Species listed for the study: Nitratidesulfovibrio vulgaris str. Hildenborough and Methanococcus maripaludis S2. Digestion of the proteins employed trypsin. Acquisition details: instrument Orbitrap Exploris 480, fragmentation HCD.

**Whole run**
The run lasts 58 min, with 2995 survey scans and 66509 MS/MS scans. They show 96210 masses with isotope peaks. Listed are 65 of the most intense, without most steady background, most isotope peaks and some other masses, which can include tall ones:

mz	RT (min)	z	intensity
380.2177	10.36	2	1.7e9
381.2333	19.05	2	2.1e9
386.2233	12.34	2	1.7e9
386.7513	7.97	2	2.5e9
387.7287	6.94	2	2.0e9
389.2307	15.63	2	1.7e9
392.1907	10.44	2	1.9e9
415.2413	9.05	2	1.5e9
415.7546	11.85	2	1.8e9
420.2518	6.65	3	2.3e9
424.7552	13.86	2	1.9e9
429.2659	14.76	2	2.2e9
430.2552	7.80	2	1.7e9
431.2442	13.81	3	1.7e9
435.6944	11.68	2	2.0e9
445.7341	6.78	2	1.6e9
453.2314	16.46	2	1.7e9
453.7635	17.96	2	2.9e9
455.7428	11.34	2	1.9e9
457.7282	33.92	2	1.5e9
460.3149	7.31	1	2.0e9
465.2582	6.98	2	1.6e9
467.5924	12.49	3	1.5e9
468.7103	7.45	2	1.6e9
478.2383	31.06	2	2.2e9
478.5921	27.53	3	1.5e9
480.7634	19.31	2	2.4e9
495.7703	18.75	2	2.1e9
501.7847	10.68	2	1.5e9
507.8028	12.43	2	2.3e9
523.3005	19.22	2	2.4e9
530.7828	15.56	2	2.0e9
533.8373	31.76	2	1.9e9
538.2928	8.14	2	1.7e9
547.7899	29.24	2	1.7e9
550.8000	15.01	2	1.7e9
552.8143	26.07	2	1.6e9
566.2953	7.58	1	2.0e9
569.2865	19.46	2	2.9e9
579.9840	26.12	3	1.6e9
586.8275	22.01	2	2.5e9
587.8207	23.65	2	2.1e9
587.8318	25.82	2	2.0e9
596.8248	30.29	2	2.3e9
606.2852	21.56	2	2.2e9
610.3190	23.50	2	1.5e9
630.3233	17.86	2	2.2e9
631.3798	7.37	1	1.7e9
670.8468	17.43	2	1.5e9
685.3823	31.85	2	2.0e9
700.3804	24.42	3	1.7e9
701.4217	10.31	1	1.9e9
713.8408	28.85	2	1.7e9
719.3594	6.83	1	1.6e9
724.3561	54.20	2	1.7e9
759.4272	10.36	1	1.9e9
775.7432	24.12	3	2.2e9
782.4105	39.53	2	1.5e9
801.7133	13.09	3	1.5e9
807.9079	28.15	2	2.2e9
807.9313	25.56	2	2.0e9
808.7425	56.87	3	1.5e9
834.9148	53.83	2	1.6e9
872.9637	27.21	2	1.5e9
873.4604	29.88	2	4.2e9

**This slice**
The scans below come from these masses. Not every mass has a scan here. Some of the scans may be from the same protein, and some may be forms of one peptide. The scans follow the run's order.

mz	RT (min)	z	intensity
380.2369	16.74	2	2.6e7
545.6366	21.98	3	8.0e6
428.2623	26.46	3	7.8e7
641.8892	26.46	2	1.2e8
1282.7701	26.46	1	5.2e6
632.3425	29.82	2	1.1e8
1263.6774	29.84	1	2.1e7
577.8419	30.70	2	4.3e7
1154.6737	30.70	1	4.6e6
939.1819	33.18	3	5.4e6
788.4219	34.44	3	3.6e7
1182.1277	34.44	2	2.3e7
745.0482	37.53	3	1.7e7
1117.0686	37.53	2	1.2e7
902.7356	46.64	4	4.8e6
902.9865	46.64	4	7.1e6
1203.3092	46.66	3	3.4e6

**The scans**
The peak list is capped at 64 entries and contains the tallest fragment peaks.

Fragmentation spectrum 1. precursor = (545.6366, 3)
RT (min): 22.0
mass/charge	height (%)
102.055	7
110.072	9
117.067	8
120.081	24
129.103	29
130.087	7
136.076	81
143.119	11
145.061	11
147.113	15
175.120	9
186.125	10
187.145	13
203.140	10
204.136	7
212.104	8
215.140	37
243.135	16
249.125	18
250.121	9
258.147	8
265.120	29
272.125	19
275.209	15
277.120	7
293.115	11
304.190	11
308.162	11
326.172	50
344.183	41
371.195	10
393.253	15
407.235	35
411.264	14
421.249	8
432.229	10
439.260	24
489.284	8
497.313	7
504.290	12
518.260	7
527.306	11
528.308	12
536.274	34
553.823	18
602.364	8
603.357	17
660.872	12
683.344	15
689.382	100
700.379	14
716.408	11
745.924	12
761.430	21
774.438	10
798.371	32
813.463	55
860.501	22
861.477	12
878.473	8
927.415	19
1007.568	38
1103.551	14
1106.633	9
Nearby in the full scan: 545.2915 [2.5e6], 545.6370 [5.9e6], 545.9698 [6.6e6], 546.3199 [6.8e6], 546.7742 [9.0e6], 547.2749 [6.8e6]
Putative peptide: SGIGDVVFVTNRDKK
Confidence: 0.99
Competing matches: none in contention
From: UTP--glucose-1-phosphate uridylyltransferase (galU, Q72CK0, Nitratidesulfovibrio vulgaris)
Annotation: 117.067 -> a2+, 120.081 -> imm F, 129.103 -> y1-H2O+, 130.087 -> y1-NH3+, 145.061 -> b2+, 147.113 -> y1+, 258.147 -> b3+, 272.125 -> int GDV, 275.209 -> y2+, 371.195 -> int GDVV, 504.290 -> y8++, 553.823 -> y9++, 603.357 -> y10++, 660.872 -> y11++, 689.382 -> y12++, 745.924 -> y13++, 761.430 -> y6+, 774.438 -> y14++, 860.501 -> y7+, 1007.568 -> y8+, 1106.633 -> y9+

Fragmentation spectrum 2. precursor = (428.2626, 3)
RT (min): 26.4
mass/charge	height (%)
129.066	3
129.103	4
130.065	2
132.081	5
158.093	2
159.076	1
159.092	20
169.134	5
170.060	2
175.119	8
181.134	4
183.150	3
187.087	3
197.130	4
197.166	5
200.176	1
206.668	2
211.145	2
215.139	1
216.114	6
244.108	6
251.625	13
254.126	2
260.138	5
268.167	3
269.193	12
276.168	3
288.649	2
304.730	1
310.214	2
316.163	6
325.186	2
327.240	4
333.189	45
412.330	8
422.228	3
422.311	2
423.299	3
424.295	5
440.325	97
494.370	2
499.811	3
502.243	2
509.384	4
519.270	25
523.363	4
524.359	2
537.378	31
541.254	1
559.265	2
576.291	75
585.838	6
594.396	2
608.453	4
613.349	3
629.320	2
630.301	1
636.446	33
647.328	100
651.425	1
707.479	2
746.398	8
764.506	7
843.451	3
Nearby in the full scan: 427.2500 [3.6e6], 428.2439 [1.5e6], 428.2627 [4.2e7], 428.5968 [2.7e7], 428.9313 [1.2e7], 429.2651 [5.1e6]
Putative peptide: KVVIPVAGWGTR
Confidence: 0.99
Competing matches: none in contention
From: UTP--glucose-1-phosphate uridylyltransferase (galU, Q72CK0, Nitratidesulfovibrio vulgaris)
Annotation: 129.066 -> int AG, 158.093 -> y1-NH3+, 159.076 -> int GT, 159.092 -> imm W, 169.134 -> int PV-CO, 175.119 -> y1+, 197.130 -> int PV, 200.176 -> a2+, 211.145 -> b2-NH3+, 216.114 -> int GW-CO, 244.108 -> int GW, 251.625 -> y4-NH3++, 260.138 -> y4++, 268.167 -> int PVA, 269.193 -> b5++, 276.168 -> y2+, 288.649 -> y5++, 310.214 -> b3-NH3+, 316.163 -> y3-NH3+, 325.186 -> int PVAG, 327.240 -> b3+, 333.189 -> y3+, 412.330 -> a4+, 422.228 -> y8++, 422.311 -> b4-H2O+, 423.299 -> b4-NH3+, 440.325 -> b4+, 502.243 -> y4-NH3+, 509.384 -> a5+, 519.270 -> y4+, 537.378 -> b5+, 559.265 -> y5-NH3+, 576.291 -> y5+, 608.453 -> a6+, 629.320 -> y6-H2O+, 630.301 -> y6-NH3+, 636.446 -> b6+, 647.328 -> y6+, 707.479 -> b7+, 746.398 -> y7+, 764.506 -> b8+, 843.451 -> y8+

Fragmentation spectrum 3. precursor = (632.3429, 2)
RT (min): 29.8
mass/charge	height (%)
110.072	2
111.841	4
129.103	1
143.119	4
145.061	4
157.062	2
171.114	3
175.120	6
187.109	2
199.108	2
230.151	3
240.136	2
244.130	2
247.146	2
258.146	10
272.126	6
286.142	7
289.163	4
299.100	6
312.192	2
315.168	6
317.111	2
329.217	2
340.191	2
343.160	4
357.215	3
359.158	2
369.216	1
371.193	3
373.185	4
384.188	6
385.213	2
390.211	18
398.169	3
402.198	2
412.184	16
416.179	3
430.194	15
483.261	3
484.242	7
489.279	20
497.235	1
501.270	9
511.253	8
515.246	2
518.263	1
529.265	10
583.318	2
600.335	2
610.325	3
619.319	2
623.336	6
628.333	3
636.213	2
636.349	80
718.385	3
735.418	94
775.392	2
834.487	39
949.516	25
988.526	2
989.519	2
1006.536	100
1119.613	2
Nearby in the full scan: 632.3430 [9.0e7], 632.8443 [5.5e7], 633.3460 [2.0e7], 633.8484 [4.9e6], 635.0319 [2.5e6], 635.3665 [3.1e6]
Relative to scan 1, this peptide measures about 371.22 Da lighter. Recurring here: scan 1's b2+ and b3+. Shifted by that mass: that scan's y6+ to 390.211 (y3+ here), y7+ to 489.279 (y4+ here), y8+ to 636.349 (y5+ here), y9+ to 735.418 (y6+ here).
Putative peptide: SGIGDVVFVTNR
Confidence: 0.99
Competing matches: none in contention
From: UTP--glucose-1-phosphate uridylyltransferase (galU, Q72CK0, Nitratidesulfovibrio vulgaris)
Annotation: 143.119 -> int GI-CO, 145.061 -> b2+, 171.114 -> int GI, 175.120 -> y1+, 230.151 -> a3+, 240.136 -> b3-H2O+, 247.146 -> int VF, 258.146 -> b3+, 272.126 -> int GDV, 286.142 -> int IGD, 289.163 -> y2+, 315.168 -> b4+, 343.160 -> int GIGD, 371.193 -> int GDVV, 373.185 -> y3-NH3+, 390.211 -> y3+, 402.198 -> a5+, 412.184 -> b5-H2O+, 430.194 -> b5+, 489.279 -> y4+, 501.270 -> a6+, 511.253 -> b6-H2O+, 529.265 -> b6+, 600.335 -> a7+, 610.325 -> b7-H2O+, 619.319 -> y5-NH3+, 623.336 -> parent-H2O++, 628.333 -> b7+, 636.349 -> y5+, 718.385 -> y6-NH3+, 735.418 -> y6+, 834.487 -> y7+, 949.516 -> y8+, 988.526 -> y9-H2O+, 1006.536 -> y9+, 1119.613 -> y10+

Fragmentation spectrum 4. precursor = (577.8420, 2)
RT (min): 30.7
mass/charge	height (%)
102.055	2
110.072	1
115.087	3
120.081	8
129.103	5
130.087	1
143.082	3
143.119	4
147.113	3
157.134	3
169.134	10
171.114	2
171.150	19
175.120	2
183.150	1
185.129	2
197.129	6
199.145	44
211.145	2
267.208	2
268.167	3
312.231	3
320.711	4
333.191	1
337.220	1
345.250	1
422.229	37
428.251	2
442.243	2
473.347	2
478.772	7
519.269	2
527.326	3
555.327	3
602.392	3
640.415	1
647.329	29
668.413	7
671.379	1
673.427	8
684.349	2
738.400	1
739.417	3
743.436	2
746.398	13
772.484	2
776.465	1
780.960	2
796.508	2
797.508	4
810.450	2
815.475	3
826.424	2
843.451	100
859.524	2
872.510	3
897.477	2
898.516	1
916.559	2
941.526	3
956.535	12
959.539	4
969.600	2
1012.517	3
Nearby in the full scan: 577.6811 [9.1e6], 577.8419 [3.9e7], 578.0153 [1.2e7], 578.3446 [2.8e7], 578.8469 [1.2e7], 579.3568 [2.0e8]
Relative to scan 2, the neutral mass is about 128.10 Da lighter. Recurring here: scan 2's y1+, y3+, y4+, y6+, y7+, y8+ and y8++. Moved by the same mass: that scan's b3+ to 199.145 (b2+ here), b4+ to 312.231 (b3+ here).
Putative peptide: VVIPVAGWGTR
Confidence: 0.99
Competing matches: none in contention
From: UTP--glucose-1-phosphate uridylyltransferase (galU, Q72CK0, Nitratidesulfovibrio vulgaris)
Annotation: 143.119 -> int VA-CO, 169.134 -> int PV-CO, 171.114 -> int VA, 171.150 -> a2+, 175.120 -> y1+, 183.150 -> int IP-CO, 197.129 -> int PV, 199.145 -> b2+, 211.145 -> int IP, 268.167 -> int PVA, 312.231 -> b3+, 333.191 -> y3+, 422.229 -> y8++, 478.772 -> y9++, 519.269 -> y4+, 647.329 -> y6+, 746.398 -> y7+, 826.424 -> y8-NH3+, 843.451 -> y8+, 956.535 -> y9+

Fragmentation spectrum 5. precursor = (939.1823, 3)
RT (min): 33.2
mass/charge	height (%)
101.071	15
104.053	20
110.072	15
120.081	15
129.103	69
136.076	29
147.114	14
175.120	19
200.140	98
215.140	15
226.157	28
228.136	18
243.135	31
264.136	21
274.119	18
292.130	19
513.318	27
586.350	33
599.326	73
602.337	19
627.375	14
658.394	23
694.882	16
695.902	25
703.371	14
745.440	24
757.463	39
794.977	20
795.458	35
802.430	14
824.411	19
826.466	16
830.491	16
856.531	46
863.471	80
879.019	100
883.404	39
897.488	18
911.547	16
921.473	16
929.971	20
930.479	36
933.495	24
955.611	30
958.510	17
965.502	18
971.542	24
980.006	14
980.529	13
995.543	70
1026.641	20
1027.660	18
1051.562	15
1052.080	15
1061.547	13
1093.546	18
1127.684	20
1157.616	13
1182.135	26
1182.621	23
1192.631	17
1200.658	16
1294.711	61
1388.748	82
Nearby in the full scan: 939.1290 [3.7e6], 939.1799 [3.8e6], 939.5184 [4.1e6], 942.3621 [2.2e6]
Putative peptide: NIPKEMLPVYNKPVVQYVVEEAQK
Confidence: 0.99
Competing matches: none in contention
From: UTP--glucose-1-phosphate uridylyltransferase (galU, Q72CK0, Nitratidesulfovibrio vulgaris)
Annotation: 101.071 -> imm Q, 104.053 -> imm M, 129.103 -> y1-H2O+, 136.076 -> imm Y, 147.114 -> y1+, 200.140 -> a2+, 228.136 -> b2+, 599.326 -> int PKEML, 602.337 -> int PVYNK, 694.882 -> y12++, 703.371 -> y6+, 802.430 -> y7+, 826.466 -> b7+, 863.471 -> y22+++, 897.488 -> y15++, 933.495 -> parent-NH3+++, 965.502 -> y8+, 995.543 -> y17++, 1052.080 -> y18++, 1093.546 -> y9+, 1182.135 -> y20++, 1192.631 -> y10+, 1294.711 -> y22++, 1388.748 -> y12+

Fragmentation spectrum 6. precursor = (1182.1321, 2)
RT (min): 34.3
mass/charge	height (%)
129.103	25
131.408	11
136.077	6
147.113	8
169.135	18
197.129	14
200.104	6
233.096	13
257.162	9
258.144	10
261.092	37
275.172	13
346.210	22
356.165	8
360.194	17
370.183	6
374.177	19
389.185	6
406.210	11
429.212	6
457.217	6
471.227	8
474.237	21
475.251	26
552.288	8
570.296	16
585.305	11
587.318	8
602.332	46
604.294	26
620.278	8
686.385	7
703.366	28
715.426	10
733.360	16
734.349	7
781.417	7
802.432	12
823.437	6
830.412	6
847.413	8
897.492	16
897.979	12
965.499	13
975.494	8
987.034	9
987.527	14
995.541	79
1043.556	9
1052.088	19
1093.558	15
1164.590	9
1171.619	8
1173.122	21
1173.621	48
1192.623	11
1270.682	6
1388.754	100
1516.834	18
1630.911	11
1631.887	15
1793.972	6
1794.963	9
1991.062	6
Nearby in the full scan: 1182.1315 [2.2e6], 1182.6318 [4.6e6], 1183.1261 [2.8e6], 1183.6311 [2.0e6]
Compared with scan 5, the neutral mass is about 452.28 Da lighter. The peaks in common include scan 5's y7+, y8+, y9+, y10+, y12+, y15++, y17++ and y18++.
Putative peptide: EMLPVYNKPVVQYVVEEAQK
Confidence: 0.99
Competing matches: none in contention
From: UTP--glucose-1-phosphate uridylyltransferase (galU, Q72CK0, Nitratidesulfovibrio vulgaris)
Annotation: 129.103 -> y1-H2O+, 136.077 -> imm Y, 147.113 -> y1+, 169.135 -> int PV-CO, 197.129 -> int PV, 200.104 -> int AQ, 233.096 -> a2+, 257.162 -> y2-H2O+, 258.144 -> y2-NH3+, 261.092 -> b2+, 275.172 -> y2+, 346.210 -> y3+, 356.165 -> b3-H2O+, 360.194 -> int PVY, 374.177 -> b3+, 406.210 -> int YNK, 471.227 -> b4+, 474.237 -> int PVYN, 475.251 -> y4+, 552.288 -> b5-H2O+, 570.296 -> b5+, 587.318 -> int PVVQY, 602.332 -> int PVYNK, 604.294 -> y5+, 703.366 -> y6+, 733.360 -> b6+, 781.417 -> b13++, 802.432 -> y7+, 847.413 -> b7+, 897.492 -> y15++, 965.499 -> y8+, 975.494 -> b8+, 987.034 -> y17-NH3++, 987.527 -> y17-NH3++ isotope, 995.541 -> y17++, 1043.556 -> y18-NH3++, 1052.088 -> y18++, 1093.558 -> y9+, 1171.619 -> b10+, 1173.122 -> parent-H2O++, 1173.621 -> parent-NH3++, 1192.623 -> y10+, 1270.682 -> b11+, 1388.754 -> y12+, 1516.834 -> y13+, 1630.911 -> y14+, 1793.972 -> y15+, 1794.963 -> y15+ isotope

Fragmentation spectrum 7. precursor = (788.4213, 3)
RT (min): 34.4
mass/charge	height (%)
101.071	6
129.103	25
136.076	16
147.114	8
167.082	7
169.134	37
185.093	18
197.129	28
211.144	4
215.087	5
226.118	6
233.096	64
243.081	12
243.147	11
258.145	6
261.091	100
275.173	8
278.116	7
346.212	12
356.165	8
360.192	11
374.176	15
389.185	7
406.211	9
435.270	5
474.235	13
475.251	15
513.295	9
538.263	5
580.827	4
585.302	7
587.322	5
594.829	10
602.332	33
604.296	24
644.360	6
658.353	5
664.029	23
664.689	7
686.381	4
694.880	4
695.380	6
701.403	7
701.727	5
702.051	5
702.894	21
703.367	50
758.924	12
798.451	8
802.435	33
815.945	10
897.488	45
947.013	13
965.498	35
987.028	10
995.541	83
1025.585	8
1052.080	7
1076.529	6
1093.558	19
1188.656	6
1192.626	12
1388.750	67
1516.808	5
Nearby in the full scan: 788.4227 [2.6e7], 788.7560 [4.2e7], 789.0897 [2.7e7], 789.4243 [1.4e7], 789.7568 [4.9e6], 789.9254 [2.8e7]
The same neutral mass as scan 6, at another charge and at about the same time. Recurring here: that scan's y6+, y7+, y8+, y9+, y10+, y12+, y17++ and y18++.
Putative peptide: EMLPVYNKPVVQYVVEEAQK
Confidence: 0.99
Competing matches: none in contention
From: UTP--glucose-1-phosphate uridylyltransferase (galU, Q72CK0, Nitratidesulfovibrio vulgaris)
Annotation: 101.071 -> imm Q, 129.103 -> y1-H2O+, 136.076 -> imm Y, 147.114 -> y1+, 169.134 -> int PV-CO, 197.129 -> int PV, 211.144 -> int LP, 233.096 -> a2+, 243.081 -> b2-H2O+, 243.147 -> int NK, 258.145 -> y2-NH3+, 261.091 -> b2+, 275.173 -> y2+, 278.116 -> int YN, 346.212 -> y3+, 356.165 -> b3-H2O+, 360.192 -> int PVY, 374.176 -> b3+, 406.211 -> int YNK, 474.235 -> int PVYN, 475.251 -> y4+, 587.322 -> int PVVQY, 602.332 -> int PVYNK, 604.296 -> y5+, 664.029 -> y17+++, 694.880 -> y12++, 695.380 -> y12++ isotope, 701.727 -> y18+++, 703.367 -> y6+, 758.924 -> y13++, 802.435 -> y7+, 815.945 -> y14++, 947.013 -> y16++, 965.498 -> y8+, 987.028 -> y17-NH3++, 995.541 -> y17++, 1052.080 -> y18++, 1076.529 -> y9-NH3+, 1093.558 -> y9+, 1192.626 -> y10+, 1388.750 -> y12+

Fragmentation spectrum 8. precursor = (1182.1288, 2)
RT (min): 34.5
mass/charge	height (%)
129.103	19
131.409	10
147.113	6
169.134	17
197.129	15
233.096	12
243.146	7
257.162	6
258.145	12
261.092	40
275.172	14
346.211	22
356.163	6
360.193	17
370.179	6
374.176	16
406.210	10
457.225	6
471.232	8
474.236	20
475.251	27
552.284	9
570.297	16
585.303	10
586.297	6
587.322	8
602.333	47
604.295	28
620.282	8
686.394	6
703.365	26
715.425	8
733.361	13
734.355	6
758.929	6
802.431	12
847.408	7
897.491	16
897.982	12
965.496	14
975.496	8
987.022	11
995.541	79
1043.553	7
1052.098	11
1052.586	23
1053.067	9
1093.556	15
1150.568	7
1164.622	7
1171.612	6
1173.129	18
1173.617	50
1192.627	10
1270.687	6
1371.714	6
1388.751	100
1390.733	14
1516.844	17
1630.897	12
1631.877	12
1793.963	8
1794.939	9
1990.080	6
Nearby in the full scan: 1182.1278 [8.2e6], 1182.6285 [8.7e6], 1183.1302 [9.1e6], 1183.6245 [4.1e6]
The same neutral mass as scan 7, in a different charge state and at about the same time. Shared peaks include scan 7's y7+, y8+, y9+, y10+, y12+, y13++, y17++ and y18++.
Putative peptide: EMLPVYNKPVVQYVVEEAQK
Confidence: 0.99
Competing matches: none in contention
From: UTP--glucose-1-phosphate uridylyltransferase (galU, Q72CK0, Nitratidesulfovibrio vulgaris)
Annotation: 129.103 -> y1-H2O+, 147.113 -> y1+, 169.134 -> int PV-CO, 197.129 -> int PV, 233.096 -> a2+, 243.146 -> int NK, 257.162 -> y2-H2O+, 258.145 -> y2-NH3+, 261.092 -> b2+, 275.172 -> y2+, 346.211 -> y3+, 356.163 -> b3-H2O+, 360.193 -> int PVY, 374.176 -> b3+, 406.210 -> int YNK, 471.232 -> b4+, 474.236 -> int PVYN, 475.251 -> y4+, 552.284 -> b5-H2O+, 570.297 -> b5+, 587.322 -> int PVVQY, 602.333 -> int PVYNK, 604.295 -> y5+, 686.394 -> int PVVQYV, 703.365 -> y6+, 733.361 -> b6+, 758.929 -> y13++, 802.431 -> y7+, 847.408 -> b7+, 897.491 -> y15++, 965.496 -> y8+, 975.496 -> b8+, 987.022 -> y17-NH3++, 995.541 -> y17++, 1052.098 -> y18++, 1093.556 -> y9+, 1171.612 -> b10+, 1173.129 -> parent-H2O++, 1173.617 -> parent-NH3++, 1192.627 -> y10+, 1270.687 -> b11+, 1371.714 -> y12-NH3+, 1388.751 -> y12+, 1516.844 -> y13+, 1630.897 -> y14+, 1793.963 -> y15+, 1990.080 -> y17+

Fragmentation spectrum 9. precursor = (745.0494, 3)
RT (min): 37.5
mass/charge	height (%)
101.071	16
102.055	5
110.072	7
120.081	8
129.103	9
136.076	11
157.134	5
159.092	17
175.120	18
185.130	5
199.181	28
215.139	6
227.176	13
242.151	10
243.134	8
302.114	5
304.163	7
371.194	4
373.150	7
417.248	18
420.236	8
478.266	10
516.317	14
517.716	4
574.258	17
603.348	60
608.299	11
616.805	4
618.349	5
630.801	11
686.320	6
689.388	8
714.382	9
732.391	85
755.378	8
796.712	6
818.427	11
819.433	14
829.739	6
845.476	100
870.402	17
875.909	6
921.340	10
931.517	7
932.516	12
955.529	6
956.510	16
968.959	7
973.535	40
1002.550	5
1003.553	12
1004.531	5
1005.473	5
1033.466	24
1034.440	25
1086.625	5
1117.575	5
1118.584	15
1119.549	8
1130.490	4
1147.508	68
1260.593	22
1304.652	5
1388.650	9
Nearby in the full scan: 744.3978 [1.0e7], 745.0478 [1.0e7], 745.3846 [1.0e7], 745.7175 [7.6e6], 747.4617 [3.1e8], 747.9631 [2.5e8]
Putative peptide: IIEDHFDYNLQLESVLER
Confidence: 0.99
Competing matches: none in contention
From: UTP--glucose-1-phosphate uridylyltransferase (galU, Q72CK0, Nitratidesulfovibrio vulgaris)
Annotation: 101.071 -> imm Q, 102.055 -> imm E, 110.072 -> imm H, 120.081 -> imm F, 136.076 -> imm Y, 175.120 -> y1+, 199.181 -> a2+, 215.139 -> int IE-CO, 227.176 -> b2+, 242.151 -> int LQ, 243.134 -> int IE, 304.163 -> y2+, 371.194 -> int QLE, 417.248 -> y3+, 478.266 -> y8-H2O++, 516.317 -> y4+, 574.258 -> b9++, 603.348 -> y5+, 630.801 -> b10++, 686.320 -> b11-NH3++, 714.382 -> y6-H2O+, 732.391 -> y6+, 755.378 -> b6+, 845.476 -> y7+, 870.402 -> b7+, 955.529 -> y8-H2O+, 956.510 -> y8-NH3+, 973.535 -> y8+, 1005.473 -> a8+, 1033.466 -> b8+, 1086.625 -> y9+, 1130.490 -> b9-NH3+, 1147.508 -> b9+, 1260.593 -> b10+, 1388.650 -> b11+

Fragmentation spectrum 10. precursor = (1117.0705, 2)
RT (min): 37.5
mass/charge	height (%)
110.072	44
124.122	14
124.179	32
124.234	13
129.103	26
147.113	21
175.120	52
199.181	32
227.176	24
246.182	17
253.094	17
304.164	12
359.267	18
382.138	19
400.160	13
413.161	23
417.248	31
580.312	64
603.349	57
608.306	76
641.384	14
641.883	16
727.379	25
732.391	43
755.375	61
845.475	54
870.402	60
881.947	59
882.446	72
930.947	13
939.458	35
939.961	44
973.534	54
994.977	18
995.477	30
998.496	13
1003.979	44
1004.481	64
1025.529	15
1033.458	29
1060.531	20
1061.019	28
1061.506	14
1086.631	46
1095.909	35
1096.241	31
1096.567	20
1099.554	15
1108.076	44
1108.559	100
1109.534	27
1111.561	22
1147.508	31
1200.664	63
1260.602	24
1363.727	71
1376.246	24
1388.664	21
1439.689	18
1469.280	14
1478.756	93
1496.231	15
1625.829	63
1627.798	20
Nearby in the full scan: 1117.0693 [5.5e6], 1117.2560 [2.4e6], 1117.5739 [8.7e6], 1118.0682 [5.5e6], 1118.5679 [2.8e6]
Same neutral mass as scan 9, at another charge and at about the same time. Recurring here: that scan's b11+, y1+, y2+, y3+, y5+, y6+, y7+ and y8+.
Putative peptide: IIEDHFDYNLQLESVLER
Confidence: 0.99
Competing matches: none in contention
From: UTP--glucose-1-phosphate uridylyltransferase (galU, Q72CK0, Nitratidesulfovibrio vulgaris)
Annotation: 110.072 -> imm H, 175.120 -> y1+, 199.181 -> a2+, 227.176 -> b2+, 253.094 -> int DH, 304.164 -> y2+, 382.138 -> int EDH, 417.248 -> y3+, 580.312 -> a5+, 603.349 -> y5+, 608.306 -> b5+, 727.379 -> a6+, 732.391 -> y6+, 755.375 -> b6+, 845.475 -> y7+, 870.402 -> b7+, 881.947 -> y14++, 882.446 -> y14++ isotope, 930.947 -> y15-NH3++, 939.458 -> y15++, 939.961 -> y15++ isotope, 973.534 -> y8+, 994.977 -> y16-H2O++, 995.477 -> y16-NH3++, 1003.979 -> y16++, 1004.481 -> y16++ isotope, 1033.458 -> b8+, 1060.531 -> y17++, 1108.559 -> parent-NH3++, 1147.508 -> b9+, 1200.664 -> y10+, 1260.602 -> b10+, 1363.727 -> y11+, 1388.664 -> b11+, 1478.756 -> y12+, 1625.829 -> y13+

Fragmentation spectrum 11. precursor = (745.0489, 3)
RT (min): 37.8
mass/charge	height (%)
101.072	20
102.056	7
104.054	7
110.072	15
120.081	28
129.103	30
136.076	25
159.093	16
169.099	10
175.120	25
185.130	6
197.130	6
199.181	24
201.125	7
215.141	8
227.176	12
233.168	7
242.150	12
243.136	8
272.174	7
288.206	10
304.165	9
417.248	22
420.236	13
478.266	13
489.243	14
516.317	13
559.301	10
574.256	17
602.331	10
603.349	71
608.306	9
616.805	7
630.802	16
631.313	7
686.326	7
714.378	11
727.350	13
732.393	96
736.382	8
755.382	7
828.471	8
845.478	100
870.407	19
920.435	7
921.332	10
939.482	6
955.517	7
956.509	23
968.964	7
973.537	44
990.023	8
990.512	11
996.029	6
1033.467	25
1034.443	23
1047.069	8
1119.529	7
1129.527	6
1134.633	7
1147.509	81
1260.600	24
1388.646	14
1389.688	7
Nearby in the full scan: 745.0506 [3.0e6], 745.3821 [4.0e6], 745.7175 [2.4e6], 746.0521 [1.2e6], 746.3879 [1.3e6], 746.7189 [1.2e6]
The same precursor as scan 9 and at about the same time. The peaks in common include that scan's y1+, y2+, y3+, y4+, y5+, y6+, y7+ and y8+.
Putative peptide: IIEDHFDYNLQLESVLER
Confidence: 0.99
Competing matches: none in contention
From: UTP--glucose-1-phosphate uridylyltransferase (galU, Q72CK0, Nitratidesulfovibrio vulgaris)
Annotation: 101.072 -> imm Q, 102.056 -> imm E, 110.072 -> imm H, 120.081 -> imm F, 136.076 -> imm Y, 175.120 -> y1+, 199.181 -> a2+, 215.141 -> int IE-CO, 227.176 -> b2+, 242.150 -> int LQ, 243.136 -> int IE, 304.165 -> y2+, 417.248 -> y3+, 478.266 -> y8-H2O++, 516.317 -> y4+, 574.256 -> b9++, 603.349 -> y5+, 608.306 -> b5+, 630.802 -> b10++, 714.378 -> y6-H2O+, 732.393 -> y6+, 755.382 -> b6+, 845.478 -> y7+, 870.407 -> b7+, 955.517 -> y8-H2O+, 956.509 -> y8-NH3+, 973.537 -> y8+, 1033.467 -> b8+, 1147.509 -> b9+, 1260.600 -> b10+, 1388.646 -> b11+

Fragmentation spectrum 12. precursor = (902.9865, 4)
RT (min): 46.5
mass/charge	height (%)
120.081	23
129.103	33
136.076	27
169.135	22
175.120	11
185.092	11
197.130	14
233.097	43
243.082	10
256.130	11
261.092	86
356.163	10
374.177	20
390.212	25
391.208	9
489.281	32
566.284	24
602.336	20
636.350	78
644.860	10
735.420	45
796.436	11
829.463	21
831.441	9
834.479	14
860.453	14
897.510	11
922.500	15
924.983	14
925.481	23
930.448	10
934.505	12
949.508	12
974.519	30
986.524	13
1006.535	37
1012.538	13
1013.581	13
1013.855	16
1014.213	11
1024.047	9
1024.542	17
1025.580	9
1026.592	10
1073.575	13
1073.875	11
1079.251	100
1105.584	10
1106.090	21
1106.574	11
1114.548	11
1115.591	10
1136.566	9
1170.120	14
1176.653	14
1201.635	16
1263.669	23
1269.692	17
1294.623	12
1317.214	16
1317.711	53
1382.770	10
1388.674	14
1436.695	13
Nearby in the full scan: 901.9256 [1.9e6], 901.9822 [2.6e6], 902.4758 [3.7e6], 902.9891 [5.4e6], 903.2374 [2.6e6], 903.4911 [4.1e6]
Putative peptide: EMLPVYNKPVVQYVVEEAQKSGIGDVVFVTNR as its M+1 isotope
Confidence: 0.65
Competing matches: EMLPVYNKPVVQ(deam)YVVEEAQKSGIGDVVFVTNR (0.15); EMLPVYN(deam)KPVVQYVVEEAQKSGIGDVVFVTNR (0.10)
From: UTP--glucose-1-phosphate uridylyltransferase (galU, Q72CK0, Nitratidesulfovibrio vulgaris)
Annotation (best match): 120.081 -> imm F, 136.076 -> imm Y, 169.135 -> int PV-CO, 175.120 -> y1+, 197.130 -> int PV, 233.097 -> a2+, 243.082 -> b2-H2O+, 261.092 -> b2+, 356.163 -> b3-H2O+, 374.177 -> b3+, 390.212 -> y3+, 489.281 -> y4+, 602.336 -> int PVYNK, 636.350 -> y5+, 735.420 -> y6+, 834.479 -> y7+, 860.453 -> y16++, 924.983 -> y17++, 925.481 -> b25+++, 949.508 -> y8+, 974.519 -> y18++, 1006.535 -> y9+, 1024.047 -> y19++, 1024.542 -> y19++ isotope, 1073.575 -> b29+++, 1105.584 -> y20++, 1106.090 -> y20++ isotope, 1176.653 -> y11+, 1263.669 -> y12+, 1317.214 -> y24++, 1317.711 -> y24++ isotope

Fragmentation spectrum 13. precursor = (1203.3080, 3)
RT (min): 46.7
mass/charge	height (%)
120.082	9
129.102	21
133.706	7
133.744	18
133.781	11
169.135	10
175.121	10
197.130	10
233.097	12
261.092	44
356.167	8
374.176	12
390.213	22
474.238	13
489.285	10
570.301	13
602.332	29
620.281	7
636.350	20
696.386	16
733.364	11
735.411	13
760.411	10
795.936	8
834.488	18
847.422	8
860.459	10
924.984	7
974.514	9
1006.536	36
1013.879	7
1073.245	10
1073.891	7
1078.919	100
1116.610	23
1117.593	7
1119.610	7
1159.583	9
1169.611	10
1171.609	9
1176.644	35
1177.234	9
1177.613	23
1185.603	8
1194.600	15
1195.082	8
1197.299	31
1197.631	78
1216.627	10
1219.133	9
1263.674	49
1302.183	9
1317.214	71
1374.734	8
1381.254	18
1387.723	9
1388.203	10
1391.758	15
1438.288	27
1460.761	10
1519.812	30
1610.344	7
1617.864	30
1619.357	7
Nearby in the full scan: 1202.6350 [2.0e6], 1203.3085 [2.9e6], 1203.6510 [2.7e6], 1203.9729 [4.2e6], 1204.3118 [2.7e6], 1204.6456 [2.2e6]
Relative to scan 6, the neutral mass is about 1244.65 Da heavier. Recurring here: that scan's b2+, b3+, b5+, b6+ and b10+. Shifted by that mass, divided by the ion's charge: scan 6's y1+ to 1391.758 (y13+ here), y2+ to 1519.812 (y14+ here), y17++ to 1617.864 (y29++ here).
Putative peptide: EMLPVYNKPVVQYVVEEAQKSGIGDVVFVTNR
Confidence: 0.99
Competing matches: none in contention
From: UTP--glucose-1-phosphate uridylyltransferase (galU, Q72CK0, Nitratidesulfovibrio vulgaris)
Annotation: 120.082 -> imm F, 169.135 -> int PV-CO, 175.121 -> y1+, 197.130 -> int PV, 233.097 -> a2+, 261.092 -> b2+, 356.167 -> b3-H2O+, 374.176 -> b3+, 390.213 -> y3+, 474.238 -> int PVYN, 489.285 -> y4+, 570.301 -> b5+, 602.332 -> int PVYNK, 636.350 -> y5+, 696.386 -> y13++, 733.364 -> b6+, 735.411 -> y6+, 760.411 -> y14++, 795.936 -> y15++, 834.488 -> y7+, 860.459 -> y16++, 924.984 -> y17++, 974.514 -> y18++, 1006.536 -> y9+, 1078.919 -> y29+++, 1116.610 -> y30+++, 1119.610 -> y10+, 1169.611 -> y21++, 1171.609 -> b10+, 1176.644 -> y11+, 1197.299 -> parent-H2O+++, 1197.631 -> parent-NH3+++, 1216.627 -> b21++, 1219.133 -> y22++, 1263.674 -> y12+, 1317.214 -> y24++, 1374.734 -> y13-NH3+, 1381.254 -> y25++, 1387.723 -> b25++, 1391.758 -> y13+, 1438.288 -> y26++, 1519.812 -> y14+, 1617.864 -> y29++

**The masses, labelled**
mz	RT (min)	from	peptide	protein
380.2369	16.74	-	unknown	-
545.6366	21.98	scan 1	SGIGDVVFVTNRDKK	galU
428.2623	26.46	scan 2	KVVIPVAGWGTR	galU
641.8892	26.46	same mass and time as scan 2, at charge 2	KVVIPVAGWGTR	galU
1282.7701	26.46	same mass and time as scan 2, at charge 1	KVVIPVAGWGTR	galU
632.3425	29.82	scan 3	SGIGDVVFVTNR	galU
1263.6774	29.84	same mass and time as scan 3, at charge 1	SGIGDVVFVTNR	galU
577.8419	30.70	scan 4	VVIPVAGWGTR	galU
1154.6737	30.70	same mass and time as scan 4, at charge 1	VVIPVAGWGTR	galU
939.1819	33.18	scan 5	NIPKEMLPVYNKPVVQYVVEEAQK	galU
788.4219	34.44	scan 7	EMLPVYNKPVVQYVVEEAQK	galU
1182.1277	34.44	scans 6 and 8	EMLPVYNKPVVQYVVEEAQK	galU
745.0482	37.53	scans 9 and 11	IIEDHFDYNLQLESVLER	galU
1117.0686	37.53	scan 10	IIEDHFDYNLQLESVLER	galU
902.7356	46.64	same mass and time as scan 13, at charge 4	EMLPVYNKPVVQYVVEEAQKSGIGDVVFVTNR	galU
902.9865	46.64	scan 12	EMLPVYNKPVVQYVVEEAQKSGIGDVVFVTNR as its M+1 isotope (modification uncertain)	galU
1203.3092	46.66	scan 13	EMLPVYNKPVVQYVVEEAQKSGIGDVVFVTNR	galU

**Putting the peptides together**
- Scans 1, 2, 3, 4, 5, 6, 7, 8, 9, 10, 11, 12 and 13: 8 peptides of UTP--glucose-1-phosphate uridylyltransferase (galU, Q72CK0, Nitratidesulfovibrio vulgaris). These scans cover residues 7-18 and 25-81 of its 292 residues.